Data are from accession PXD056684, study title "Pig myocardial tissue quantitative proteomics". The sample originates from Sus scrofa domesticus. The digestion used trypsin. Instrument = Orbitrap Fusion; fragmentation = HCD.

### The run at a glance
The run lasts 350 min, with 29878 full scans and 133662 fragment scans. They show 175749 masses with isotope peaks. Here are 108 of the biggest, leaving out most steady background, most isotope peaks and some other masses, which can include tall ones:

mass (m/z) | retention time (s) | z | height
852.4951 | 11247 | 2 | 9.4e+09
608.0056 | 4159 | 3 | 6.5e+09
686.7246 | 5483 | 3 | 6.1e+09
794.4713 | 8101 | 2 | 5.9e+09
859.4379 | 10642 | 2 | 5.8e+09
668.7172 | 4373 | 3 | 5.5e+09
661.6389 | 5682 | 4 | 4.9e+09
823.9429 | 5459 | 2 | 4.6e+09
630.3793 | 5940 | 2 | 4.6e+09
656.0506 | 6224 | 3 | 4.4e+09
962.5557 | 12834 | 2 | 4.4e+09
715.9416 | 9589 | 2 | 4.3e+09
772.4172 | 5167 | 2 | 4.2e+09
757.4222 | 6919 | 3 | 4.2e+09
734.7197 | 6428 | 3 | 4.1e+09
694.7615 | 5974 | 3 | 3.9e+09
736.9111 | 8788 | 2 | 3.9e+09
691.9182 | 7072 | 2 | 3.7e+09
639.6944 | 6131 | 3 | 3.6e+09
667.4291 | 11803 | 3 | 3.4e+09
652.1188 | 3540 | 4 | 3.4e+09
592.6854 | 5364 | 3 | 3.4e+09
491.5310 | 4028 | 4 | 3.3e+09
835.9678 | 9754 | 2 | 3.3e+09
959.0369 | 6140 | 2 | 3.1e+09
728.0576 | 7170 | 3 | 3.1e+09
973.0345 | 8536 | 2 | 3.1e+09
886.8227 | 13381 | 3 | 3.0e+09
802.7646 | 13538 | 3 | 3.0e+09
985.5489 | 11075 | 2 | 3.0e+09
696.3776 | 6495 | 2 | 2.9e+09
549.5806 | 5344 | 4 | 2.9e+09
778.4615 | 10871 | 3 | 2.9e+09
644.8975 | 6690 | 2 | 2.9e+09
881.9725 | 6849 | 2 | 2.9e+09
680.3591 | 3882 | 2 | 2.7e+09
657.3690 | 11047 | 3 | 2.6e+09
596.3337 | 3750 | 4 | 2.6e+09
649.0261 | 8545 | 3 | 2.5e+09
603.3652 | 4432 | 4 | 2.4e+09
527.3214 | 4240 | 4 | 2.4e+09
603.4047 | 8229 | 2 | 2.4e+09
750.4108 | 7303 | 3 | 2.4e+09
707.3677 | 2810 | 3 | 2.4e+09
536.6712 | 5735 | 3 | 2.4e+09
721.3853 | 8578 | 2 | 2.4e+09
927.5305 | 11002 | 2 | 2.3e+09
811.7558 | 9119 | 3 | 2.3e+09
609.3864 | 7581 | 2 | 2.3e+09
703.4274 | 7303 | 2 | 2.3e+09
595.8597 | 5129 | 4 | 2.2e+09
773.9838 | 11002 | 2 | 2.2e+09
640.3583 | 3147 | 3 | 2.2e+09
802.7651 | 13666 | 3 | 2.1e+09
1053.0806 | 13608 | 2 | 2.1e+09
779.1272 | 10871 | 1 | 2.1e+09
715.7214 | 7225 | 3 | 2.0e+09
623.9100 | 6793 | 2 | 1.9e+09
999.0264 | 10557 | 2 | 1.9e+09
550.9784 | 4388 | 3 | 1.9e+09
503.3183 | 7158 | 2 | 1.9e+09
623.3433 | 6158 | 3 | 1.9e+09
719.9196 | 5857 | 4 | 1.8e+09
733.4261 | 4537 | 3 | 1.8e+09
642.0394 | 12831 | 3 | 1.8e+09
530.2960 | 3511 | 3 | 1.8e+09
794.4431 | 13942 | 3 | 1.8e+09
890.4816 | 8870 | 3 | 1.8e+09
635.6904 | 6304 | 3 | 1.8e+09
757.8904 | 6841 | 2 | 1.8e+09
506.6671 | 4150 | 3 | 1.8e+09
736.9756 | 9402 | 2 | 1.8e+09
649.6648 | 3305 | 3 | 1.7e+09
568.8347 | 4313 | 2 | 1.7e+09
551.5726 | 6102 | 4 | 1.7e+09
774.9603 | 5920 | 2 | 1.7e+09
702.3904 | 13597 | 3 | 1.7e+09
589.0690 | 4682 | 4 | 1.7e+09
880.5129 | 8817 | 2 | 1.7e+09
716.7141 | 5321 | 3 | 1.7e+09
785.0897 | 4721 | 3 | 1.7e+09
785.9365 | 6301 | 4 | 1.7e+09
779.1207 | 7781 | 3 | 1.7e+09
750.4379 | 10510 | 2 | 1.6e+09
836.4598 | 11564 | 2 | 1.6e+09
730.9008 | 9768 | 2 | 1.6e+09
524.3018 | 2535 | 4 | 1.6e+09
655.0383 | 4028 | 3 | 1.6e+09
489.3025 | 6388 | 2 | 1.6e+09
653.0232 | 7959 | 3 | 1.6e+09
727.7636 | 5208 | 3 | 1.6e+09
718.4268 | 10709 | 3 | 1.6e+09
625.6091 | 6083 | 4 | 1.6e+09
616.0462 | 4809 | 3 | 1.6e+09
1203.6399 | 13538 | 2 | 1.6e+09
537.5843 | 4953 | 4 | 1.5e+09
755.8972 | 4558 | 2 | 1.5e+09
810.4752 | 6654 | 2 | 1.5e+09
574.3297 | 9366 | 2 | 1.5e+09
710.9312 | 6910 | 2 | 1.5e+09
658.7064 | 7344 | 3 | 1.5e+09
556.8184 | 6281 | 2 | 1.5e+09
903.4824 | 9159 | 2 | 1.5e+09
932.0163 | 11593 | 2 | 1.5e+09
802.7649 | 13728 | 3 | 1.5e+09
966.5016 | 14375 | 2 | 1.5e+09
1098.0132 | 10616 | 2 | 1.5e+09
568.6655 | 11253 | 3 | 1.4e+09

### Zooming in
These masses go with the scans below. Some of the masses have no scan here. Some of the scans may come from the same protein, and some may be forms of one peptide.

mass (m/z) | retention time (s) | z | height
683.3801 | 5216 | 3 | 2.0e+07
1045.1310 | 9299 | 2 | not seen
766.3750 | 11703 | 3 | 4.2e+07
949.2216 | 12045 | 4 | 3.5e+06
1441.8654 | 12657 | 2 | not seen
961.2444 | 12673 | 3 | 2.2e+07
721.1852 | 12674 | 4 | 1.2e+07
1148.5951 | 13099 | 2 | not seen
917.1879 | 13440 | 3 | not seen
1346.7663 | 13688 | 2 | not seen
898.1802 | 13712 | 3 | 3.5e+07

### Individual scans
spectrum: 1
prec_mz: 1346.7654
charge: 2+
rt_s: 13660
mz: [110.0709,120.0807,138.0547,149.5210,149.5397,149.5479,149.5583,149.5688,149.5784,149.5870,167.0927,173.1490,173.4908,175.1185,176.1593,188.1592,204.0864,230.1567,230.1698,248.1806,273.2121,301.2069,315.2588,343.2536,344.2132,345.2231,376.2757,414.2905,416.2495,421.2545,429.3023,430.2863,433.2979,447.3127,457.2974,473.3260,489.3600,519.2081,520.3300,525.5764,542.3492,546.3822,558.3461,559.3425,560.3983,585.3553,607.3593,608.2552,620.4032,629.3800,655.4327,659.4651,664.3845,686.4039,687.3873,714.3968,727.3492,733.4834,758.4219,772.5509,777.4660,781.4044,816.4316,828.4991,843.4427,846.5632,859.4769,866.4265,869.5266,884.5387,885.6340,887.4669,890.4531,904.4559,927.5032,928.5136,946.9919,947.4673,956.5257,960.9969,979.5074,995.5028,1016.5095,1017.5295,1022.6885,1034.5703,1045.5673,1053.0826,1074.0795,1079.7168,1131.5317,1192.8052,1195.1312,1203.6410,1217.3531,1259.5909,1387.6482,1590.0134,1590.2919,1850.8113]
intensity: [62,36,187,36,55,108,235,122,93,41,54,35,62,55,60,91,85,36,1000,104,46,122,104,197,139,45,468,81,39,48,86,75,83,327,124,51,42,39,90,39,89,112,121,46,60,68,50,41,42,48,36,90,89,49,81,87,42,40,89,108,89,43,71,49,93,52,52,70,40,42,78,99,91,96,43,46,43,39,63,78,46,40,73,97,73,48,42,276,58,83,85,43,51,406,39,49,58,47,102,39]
First choice: (+229.16)-ISQAEEEDQQLLGHLLLVAK(+229.16)
Confidence: firm
Protein: Histidine triad nucleotide binding protein 2 (HINT2, A0A4X1VTQ0)
Peak assignments:
* 230.1698 = intact tag
* 376.2757 = y1
* 447.3127 = y2
* 343.2536 = b1
* 558.3461 = b3
* 546.3822 = y3
* 772.5509 = y5
* 315.2588 = a1
* 887.4669 = b6
* 1017.5295 = b16^2+
* 904.4559 = b14^2+
* 659.4651 = y4
* 758.4219 = b5
* 429.3023 = y2-18
* 1131.5317 = b8
* 1079.7168 = y8
* 960.9969 = b15^2+
* 885.6340 = y6
* 430.2863 = b2
* 1022.6885 = y7
* 1016.5095 = b7
* 110.0709 = H immonium
* 1387.6482 = b10
* 1074.0795 = b17^2+
* 859.4769 = a6
* 1259.5909 = b9
* 421.2545 = internal-LLGH
* 629.3800 = b4
* 1192.8052 = y9

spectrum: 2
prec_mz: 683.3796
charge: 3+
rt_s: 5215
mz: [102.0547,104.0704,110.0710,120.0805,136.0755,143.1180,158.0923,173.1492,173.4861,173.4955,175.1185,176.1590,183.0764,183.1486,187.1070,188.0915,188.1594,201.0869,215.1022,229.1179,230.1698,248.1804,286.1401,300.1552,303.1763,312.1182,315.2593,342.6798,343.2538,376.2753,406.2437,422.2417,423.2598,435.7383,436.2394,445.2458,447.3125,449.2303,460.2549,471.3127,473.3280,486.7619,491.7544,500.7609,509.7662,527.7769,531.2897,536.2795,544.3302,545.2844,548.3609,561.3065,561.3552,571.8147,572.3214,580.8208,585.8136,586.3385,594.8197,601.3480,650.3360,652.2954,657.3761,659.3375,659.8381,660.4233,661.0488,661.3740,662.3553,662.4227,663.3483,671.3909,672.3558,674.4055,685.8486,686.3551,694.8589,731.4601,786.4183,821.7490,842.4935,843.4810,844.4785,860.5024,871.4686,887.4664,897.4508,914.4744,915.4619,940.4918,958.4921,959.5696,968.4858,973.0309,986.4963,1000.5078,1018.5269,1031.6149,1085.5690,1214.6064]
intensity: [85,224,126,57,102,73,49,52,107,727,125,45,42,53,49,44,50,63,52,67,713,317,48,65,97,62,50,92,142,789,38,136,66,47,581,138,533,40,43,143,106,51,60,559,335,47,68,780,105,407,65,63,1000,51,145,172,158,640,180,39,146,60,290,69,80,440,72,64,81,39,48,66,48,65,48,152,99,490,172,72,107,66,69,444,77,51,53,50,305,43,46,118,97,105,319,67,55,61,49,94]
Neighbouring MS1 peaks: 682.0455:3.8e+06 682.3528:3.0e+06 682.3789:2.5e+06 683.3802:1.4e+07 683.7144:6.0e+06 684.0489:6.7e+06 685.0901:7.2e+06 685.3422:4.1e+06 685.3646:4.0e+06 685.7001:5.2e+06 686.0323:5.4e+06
First choice: (+229.16)-MAGDPVAN(+0.98)VRFNVAK(+229.16)
Confidence: good
Protein: Serine/threonine-protein phosphatase 2A 65 kDa regulatory subunit A alpha isoform (PPP2R1A, P54612)
Peak assignments:
* 376.2753 = y1
* 230.1698 = intact tag
* 447.3125 = y2
* 660.4233 = y4
* 986.4963 = b8
* 686.3551 = b11-17^2+
* 694.8589 = b11^2+
* 968.4858 = b8-18
* 871.4686 = b7
* 844.4785 = y14^2+
* 674.4055 = y10^2+
* 120.0805 = F immonium
* 1085.5690 = b9
* 685.8486 = b11-18^2+
* 958.4921 = a8

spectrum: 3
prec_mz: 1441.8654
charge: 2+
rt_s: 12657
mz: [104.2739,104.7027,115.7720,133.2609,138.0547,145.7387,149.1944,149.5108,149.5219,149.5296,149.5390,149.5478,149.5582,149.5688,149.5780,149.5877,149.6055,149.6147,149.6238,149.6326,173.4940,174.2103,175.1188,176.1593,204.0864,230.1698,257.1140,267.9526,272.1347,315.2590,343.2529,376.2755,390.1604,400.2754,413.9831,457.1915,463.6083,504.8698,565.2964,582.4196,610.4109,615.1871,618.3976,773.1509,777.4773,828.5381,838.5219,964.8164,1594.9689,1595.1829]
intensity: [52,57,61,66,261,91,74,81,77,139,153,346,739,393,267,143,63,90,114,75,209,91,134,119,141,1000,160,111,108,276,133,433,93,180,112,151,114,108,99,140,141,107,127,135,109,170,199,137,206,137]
First choice: (+229.16)-IGPILDNSTLQSEVK(+229.16)PILEK(+229.16) isolated at M+1
Confidence: good
Protein: Serine/threonine-protein phosphatase 2A 65 kDa regulatory subunit A alpha isoform (PPP2R1A, P54612)
Peak assignments:
* 230.1698 = intact tag
* 376.2755 = y1
* 315.2590 = a1
* 838.5219 = b6
* 400.2754 = b2
* 828.5381 = y5
* 610.4109 = b4
* 582.4196 = a4
* 343.2529 = b1
* 618.3976 = y3

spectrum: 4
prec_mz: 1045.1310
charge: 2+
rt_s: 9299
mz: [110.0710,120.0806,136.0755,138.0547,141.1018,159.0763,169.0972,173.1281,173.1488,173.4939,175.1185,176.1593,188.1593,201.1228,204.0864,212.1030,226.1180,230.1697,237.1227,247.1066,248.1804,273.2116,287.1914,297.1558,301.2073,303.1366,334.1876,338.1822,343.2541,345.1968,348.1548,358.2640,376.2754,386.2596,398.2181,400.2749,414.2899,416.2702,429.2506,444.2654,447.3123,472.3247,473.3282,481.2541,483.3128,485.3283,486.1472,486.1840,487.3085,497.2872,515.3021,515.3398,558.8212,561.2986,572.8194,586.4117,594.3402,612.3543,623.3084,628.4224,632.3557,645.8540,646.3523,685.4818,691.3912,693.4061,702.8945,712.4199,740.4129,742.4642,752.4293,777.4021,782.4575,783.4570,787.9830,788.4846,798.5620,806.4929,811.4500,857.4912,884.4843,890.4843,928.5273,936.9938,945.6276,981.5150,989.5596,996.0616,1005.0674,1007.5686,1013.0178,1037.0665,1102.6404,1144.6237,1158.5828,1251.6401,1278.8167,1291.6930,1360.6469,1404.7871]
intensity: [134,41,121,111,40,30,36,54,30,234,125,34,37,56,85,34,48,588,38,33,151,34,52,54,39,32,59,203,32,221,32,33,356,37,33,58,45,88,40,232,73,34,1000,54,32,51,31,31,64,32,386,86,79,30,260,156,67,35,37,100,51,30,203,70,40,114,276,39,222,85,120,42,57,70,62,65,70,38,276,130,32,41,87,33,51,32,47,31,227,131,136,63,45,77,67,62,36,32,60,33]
First choice: (+229.16)-DVAPQAPVHFLVIPK(+229.16)
Confidence: firm
Protein: Histidine triad nucleotide binding protein 2 (HINT2, A0A4X1VTQ0)
Peak assignments:
* 473.3282 = y2
* 230.1697 = intact tag
* 515.3021 = b3
* 376.2754 = y1
* 702.8945 = b11^2+
* 811.4500 = b6
* 572.8194 = b9^2+
* 444.2654 = b2
* 740.4129 = b5
* 345.1968 = b1
* 646.3523 = b10^2+
* 586.4117 = y3
* 110.0710 = H immonium
* 1007.5686 = b8
* 857.4912 = b14^2+
* 752.4293 = b12^2+
* 693.4061 = internal-PVHFLV
* 416.2702 = a2
* 1144.6237 = b9
* 685.4818 = y4
* 783.4570 = a6
* 798.5620 = y5
* 594.3402 = b4-18
* 788.4846 = y12^2+ isotope
* 487.3085 = a3
* 787.9830 = y12^2+
* 334.1876 = internal-PVH
* 297.1558 = internal-APQ
* 481.2541 = internal-PVHF
* 945.6276 = y6
* 226.1180 = internal-PQ
* 989.5596 = b8-18
* 890.4843 = b7-18
* 120.0806 = F immonium
* 141.1018 = internal-AP-28
* 712.4199 = a5
* 1278.8167 = y9
* 169.0972 = internal-AP
* 612.3543 = b4
* 358.2640 = y1-18
* 398.2181 = internal-HFL
* 1404.7871 = b11
* 1291.6930 = b10
* 497.2872 = b3-18

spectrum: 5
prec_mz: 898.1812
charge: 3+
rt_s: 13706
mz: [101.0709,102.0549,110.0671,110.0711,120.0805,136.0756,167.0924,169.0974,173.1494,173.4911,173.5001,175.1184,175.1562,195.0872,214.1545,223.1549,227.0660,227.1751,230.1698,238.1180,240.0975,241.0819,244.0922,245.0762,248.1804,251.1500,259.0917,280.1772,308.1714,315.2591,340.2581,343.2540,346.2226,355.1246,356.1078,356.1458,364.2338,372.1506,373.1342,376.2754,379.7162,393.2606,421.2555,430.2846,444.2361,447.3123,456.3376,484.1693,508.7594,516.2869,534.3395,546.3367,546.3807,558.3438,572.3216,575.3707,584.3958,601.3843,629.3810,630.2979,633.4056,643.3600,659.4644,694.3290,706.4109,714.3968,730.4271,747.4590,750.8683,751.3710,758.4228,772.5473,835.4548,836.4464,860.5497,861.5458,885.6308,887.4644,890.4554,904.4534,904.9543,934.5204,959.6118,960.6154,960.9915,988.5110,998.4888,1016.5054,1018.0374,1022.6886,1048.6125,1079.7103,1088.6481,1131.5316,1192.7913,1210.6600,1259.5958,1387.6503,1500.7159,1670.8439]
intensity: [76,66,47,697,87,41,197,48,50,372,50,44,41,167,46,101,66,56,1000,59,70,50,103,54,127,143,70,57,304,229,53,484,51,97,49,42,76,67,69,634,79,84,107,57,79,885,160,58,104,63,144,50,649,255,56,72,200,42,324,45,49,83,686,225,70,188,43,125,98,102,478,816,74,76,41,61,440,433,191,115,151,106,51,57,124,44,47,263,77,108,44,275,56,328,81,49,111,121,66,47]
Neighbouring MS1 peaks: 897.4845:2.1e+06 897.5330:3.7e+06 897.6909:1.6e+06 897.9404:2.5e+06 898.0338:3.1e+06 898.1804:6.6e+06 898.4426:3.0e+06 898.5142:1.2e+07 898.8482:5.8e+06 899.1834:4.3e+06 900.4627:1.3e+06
Same neutral mass as scan 1, at another charge. Recurring here: scan 1's y2, y3, y4, y5, y6, y7, y8 and y9.
First choice: (+229.16)-ISQAEEEDQQLLGHLLLVAK(+229.16)
Confidence: firm
Protein: Histidine triad nucleotide binding protein 2 (HINT2, A0A4X1VTQ0)
Peak assignments:
* 230.1698 = intact tag
* 447.3123 = y2
* 772.5473 = y5
* 110.0711 = H immonium
* 659.4644 = y4
* 546.3807 = y3
* 376.2754 = y1
* 343.2540 = b1
* 758.4228 = b5
* 885.6308 = y6
* 887.4644 = b6
* 1131.5316 = b8
* 629.3810 = b4
* 308.1714 = internal-LGH
* 1079.7103 = y8
* 1016.5054 = b7
* 558.3438 = b3
* 315.2591 = a1
* 167.0924 = internal-GH-28
* 195.0872 = internal-GH
* 904.9543 = b14^2+ isotope
* 251.1500 = internal-HL
* 960.9915 = b15^2+
* 1387.6503 = b10
* 904.4534 = b14^2+
* 1259.5958 = b9
* 1022.6886 = y7
* 421.2555 = internal-LLGH
* 244.0922 = internal-DQ
* 223.1549 = internal-HL-28
* 355.1246 = internal-EDQ-18
* 1192.7913 = y9
* 101.0709 = Q immonium
* 364.2338 = internal-HLL
* 259.0917 = internal-EE
* 373.1342 = internal-EDQ
* 372.1506 = internal-DQQ
* 102.0549 = E immonium
* 227.0660 = internal-ED-18
* 430.2846 = b2
* 227.1751 = internal-LL
* 245.0762 = internal-ED
* 340.2581 = internal-LLL
* 241.0819 = internal-EE-18
* 1670.8439 = b13
* 998.4888 = b7-18
* 988.5110 = a7
* 730.4271 = a5
* 601.3843 = a4

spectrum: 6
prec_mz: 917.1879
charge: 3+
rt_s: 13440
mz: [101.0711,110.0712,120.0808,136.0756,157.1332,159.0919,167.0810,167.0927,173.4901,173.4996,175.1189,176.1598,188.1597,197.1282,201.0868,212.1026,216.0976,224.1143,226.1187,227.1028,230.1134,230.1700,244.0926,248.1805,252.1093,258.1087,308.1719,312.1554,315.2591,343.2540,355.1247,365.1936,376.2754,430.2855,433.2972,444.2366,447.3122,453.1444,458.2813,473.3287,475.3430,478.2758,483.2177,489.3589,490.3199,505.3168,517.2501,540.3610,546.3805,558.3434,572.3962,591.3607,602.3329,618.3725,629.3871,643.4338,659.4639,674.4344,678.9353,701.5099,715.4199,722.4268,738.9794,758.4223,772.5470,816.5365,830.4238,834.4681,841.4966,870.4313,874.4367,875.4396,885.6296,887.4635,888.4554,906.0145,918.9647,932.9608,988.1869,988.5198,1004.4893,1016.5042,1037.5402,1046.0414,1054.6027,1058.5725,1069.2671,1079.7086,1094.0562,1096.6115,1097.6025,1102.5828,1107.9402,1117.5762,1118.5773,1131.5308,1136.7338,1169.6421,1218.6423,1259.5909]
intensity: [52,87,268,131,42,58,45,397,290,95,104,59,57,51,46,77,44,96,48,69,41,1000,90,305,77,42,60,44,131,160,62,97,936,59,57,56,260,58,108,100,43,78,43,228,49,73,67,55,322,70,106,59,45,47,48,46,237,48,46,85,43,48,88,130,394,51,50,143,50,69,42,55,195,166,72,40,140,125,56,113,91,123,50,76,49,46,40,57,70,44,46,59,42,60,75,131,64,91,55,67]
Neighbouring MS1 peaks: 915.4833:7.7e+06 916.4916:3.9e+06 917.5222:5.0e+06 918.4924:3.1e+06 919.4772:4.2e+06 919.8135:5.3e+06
Relative to scan 5, this peptide measures about 57.02 Da heavier. Recurring here: that scan's b8, b9, y1, y2, y3, y4, y5 and y6. Moved by the same mass, divided by the ion's charge: scan 5's b14^2+ to 932.9608, y7 to 1079.7086, y8 to 1136.7338.
First choice: (+229.16)-ISQAEEEDQQLLGH(+57.02)LLLVAK(+229.16)
Confidence: good
Protein: Histidine triad nucleotide binding protein 2 (HINT2, A0A4X1VTQ0)
Peak assignments:
* 230.1700 = intact tag
* 376.2754 = y1
* 772.5470 = y5
* 546.3805 = y3
* 447.3122 = y2
* 659.4639 = y4
* 885.6296 = y6
* 887.4635 = b6
* 343.2540 = b1
* 315.2591 = a1
* 1131.5308 = b8
* 758.4223 = b5
* 932.9608 = b14^2+
* 1016.5042 = b7
* 365.1936 = internal-LGH(+57.02)
* 110.0712 = H immonium
* 478.2758 = internal-LLGH(+57.02)
* 1046.0414 = b16^2+
* 558.3434 = b3
* 870.4313 = b6-17
* 1259.5909 = b9
* 1136.7338 = y8
* 430.2855 = b2
* 1102.5828 = b17^2+
* 1079.7086 = y7
* 540.3610 = y7^2+
* 101.0711 = Q immonium
* 1037.5402 = b16-17^2+
* 629.3871 = b4
* 1096.6115 = y17^2+

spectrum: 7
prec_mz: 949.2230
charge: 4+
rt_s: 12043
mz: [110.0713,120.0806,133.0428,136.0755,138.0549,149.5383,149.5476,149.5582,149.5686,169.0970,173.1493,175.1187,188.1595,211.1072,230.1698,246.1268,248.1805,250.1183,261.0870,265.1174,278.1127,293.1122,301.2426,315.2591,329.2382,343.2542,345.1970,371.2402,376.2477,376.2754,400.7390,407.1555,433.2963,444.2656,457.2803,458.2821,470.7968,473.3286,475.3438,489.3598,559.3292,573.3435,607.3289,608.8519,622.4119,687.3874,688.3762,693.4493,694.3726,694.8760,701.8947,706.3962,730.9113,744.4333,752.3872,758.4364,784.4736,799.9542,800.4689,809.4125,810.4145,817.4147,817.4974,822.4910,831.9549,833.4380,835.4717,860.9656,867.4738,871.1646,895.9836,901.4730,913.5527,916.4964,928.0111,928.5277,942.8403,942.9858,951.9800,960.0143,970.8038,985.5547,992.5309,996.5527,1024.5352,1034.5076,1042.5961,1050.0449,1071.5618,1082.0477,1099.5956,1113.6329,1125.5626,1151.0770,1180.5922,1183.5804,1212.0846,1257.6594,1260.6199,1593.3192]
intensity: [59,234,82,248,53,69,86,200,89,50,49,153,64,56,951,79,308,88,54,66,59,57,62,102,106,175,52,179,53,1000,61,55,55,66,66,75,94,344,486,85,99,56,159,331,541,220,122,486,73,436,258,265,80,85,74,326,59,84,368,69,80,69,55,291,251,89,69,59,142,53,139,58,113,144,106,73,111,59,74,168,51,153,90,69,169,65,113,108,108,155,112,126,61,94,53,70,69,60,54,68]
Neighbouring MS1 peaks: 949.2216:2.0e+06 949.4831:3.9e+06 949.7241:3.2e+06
First choice: not identified

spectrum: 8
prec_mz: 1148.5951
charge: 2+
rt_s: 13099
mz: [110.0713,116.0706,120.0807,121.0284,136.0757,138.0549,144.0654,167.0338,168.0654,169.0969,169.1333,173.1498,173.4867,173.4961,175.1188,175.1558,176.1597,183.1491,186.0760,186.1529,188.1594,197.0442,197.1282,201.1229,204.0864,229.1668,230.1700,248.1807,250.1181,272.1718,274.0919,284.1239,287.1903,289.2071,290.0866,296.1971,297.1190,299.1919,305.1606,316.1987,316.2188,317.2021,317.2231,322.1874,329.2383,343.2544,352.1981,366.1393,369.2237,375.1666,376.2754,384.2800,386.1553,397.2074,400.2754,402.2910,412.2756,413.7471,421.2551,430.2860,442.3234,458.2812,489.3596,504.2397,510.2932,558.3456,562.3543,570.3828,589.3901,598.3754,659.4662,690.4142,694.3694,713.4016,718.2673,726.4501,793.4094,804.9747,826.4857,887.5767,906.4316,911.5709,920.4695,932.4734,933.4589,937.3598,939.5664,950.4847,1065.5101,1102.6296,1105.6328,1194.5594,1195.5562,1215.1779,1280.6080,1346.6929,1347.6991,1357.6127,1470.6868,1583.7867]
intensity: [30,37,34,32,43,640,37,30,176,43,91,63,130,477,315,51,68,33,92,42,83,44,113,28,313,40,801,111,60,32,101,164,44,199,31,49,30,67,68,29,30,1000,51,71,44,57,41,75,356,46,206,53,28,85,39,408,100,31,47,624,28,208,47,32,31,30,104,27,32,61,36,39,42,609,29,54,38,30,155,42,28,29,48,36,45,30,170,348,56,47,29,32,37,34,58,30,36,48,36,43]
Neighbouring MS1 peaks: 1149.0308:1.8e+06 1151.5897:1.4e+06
First choice: (+229.16)-SLPADILYEDQQC(+57.02)LVFR
Confidence: firm
Protein: Histidine triad nucleotide binding protein 2 (HINT2, A0A4X1VTQ0)
Peak assignments:
* 317.2021 = b1
* 230.1700 = intact tag
* 430.2860 = b2
* 713.4016 = b5
* 402.2910 = a2
* 950.4847 = y7
* 175.1188 = y1
* 289.2071 = a1
* 939.5664 = b7
* 284.1239 = internal-PAD
* 826.4857 = b6
* 412.2756 = b2-18
* 397.2074 = internal-LPAD
* 322.1874 = y2
* 305.1606 = y2-17
* 598.3754 = b4
* 1065.5101 = y8
* 1357.6127 = y10
* 421.2551 = y3
* 1102.6296 = b8
* 933.4589 = y7-17
* 136.0757 = Y immonium
* 169.0969 = internal-PA
* 1583.7867 = y12
* 694.3694 = y5
* 1195.5562 = y9 isotope
* 1347.6991 = b10 isotope
* 120.0807 = F immonium
* 1194.5594 = y9
* 510.2932 = internal-PADIL
* 1346.6929 = b10
* 911.5709 = a7
* 570.3828 = a4

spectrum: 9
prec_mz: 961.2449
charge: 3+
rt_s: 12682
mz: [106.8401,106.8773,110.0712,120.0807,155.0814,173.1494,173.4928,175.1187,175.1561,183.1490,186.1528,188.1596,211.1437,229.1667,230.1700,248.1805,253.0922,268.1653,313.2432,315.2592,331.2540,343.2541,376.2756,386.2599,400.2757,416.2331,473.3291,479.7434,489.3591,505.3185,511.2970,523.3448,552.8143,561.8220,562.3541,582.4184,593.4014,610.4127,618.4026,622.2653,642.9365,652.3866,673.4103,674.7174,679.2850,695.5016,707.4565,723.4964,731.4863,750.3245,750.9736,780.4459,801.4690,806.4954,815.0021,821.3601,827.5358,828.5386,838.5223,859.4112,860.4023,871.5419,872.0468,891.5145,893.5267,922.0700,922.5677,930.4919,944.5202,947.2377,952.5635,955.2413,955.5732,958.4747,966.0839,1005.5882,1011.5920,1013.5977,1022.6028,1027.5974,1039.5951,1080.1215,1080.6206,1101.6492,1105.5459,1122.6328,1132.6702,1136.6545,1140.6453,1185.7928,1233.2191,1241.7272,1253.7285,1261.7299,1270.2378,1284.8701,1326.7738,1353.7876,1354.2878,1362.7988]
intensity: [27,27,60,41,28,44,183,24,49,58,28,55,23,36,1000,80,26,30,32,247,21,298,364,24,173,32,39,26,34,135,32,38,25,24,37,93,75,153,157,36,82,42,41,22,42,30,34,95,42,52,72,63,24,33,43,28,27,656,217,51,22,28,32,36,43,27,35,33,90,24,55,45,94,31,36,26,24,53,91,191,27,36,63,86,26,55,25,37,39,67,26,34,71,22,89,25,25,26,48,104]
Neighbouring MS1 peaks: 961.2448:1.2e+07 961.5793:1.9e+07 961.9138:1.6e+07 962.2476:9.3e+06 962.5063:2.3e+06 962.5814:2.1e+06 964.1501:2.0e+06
First choice: (+229.16)-IGPILDNSTLQSEVK(+229.16)PILEK(+229.16)
Confidence: firm
Protein: Serine/threonine-protein phosphatase 2A 65 kDa regulatory subunit A alpha isoform (PPP2R1A, P54612)
Peak assignments:
* 230.1700 = intact tag
* 828.5386 = y5
* 376.2756 = y1
* 343.2541 = b1
* 315.2592 = a1
* 838.5223 = b6
* 1027.5974 = b15^2+
* 400.2757 = b2
* 618.4026 = y3
* 610.4127 = b4
* 505.3185 = y2
* 723.4964 = b5
* 955.5732 = precursor-17^3+
* 582.4184 = a4
* 1022.6028 = y14^2+
* 1270.2378 = y19^2+
* 642.9365 = y7^2+
* 593.4014 = y6^2+
* 750.9736 = y9^2+
* 1253.7285 = b10
* 1185.7928 = y6
* 1080.6206 = y15^2+ isotope
* 183.1490 = internal-PI-28
* 1122.6328 = b9-18
* 952.5635 = b7
* 1013.5977 = y14-18^2+
* 955.2413 = precursor-18^3+
* 815.0021 = y10^2+
* 731.4863 = y4
* 673.4103 = internal-SEVK(+229.16)
* 1140.6453 = b9
* 1136.6545 = y16^2+
* 1080.1215 = y15^2+
* 922.5677 = y12^2+ isotope
* 707.4565 = y8^2+
* 1241.7272 = y18^2+
* 806.4954 = y10-17^2+
* 872.0468 = y11^2+ isotope
* 268.1653 = internal-GPI
* 695.5016 = a5
* 155.0814 = internal-GP
* 871.5419 = y11^2+
* 1039.5951 = b8
* 922.0700 = y12^2+
* 1233.2191 = y18-17^2+
* 1132.6702 = b17^2+
* 1284.8701 = y7
* 211.1437 = internal-PI
* 1261.7299 = y19-17^2+

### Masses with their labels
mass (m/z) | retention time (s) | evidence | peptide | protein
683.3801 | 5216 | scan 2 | (+229.16)-MAGDPVAN(+0.98)VRFNVAK(+229.16) | PPP2R1A
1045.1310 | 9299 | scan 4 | (+229.16)-DVAPQAPVHFLVIPK(+229.16) | HINT2
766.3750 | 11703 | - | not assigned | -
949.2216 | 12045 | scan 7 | not assigned | -
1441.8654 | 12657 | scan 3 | (+229.16)-IGPILDNSTLQSEVK(+229.16)PILEK(+229.16) isolated at M+1 | PPP2R1A
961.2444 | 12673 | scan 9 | (+229.16)-IGPILDNSTLQSEVK(+229.16)PILEK(+229.16) | PPP2R1A
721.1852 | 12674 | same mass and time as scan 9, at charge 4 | (+229.16)-IGPILDNSTLQSEVK(+229.16)PILEK(+229.16) | PPP2R1A
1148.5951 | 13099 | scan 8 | (+229.16)-SLPADILYEDQQC(+57.02)LVFR | HINT2
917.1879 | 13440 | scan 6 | (+229.16)-ISQAEEEDQQLLGH(+57.02)LLLVAK(+229.16) | HINT2
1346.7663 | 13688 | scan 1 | (+229.16)-ISQAEEEDQQLLGHLLLVAK(+229.16) | HINT2
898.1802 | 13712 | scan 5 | (+229.16)-ISQAEEEDQQLLGHLLLVAK(+229.16) | HINT2

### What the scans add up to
- Scans 1, 4, 5, 6 and 8: 3 peptides of Histidine triad nucleotide binding protein 2 (HINT2, A0A4X1VTQ0). These scans cover residues 63-94 and 100-119 of its 163 residues.
- Scans 2, 3 and 9: 2 peptides of Serine/threonine-protein phosphatase 2A 65 kDa regulatory subunit A alpha isoform (PPP2R1A, P54612). These scans cover residues 528-542 and 547-566 of its 589 residues.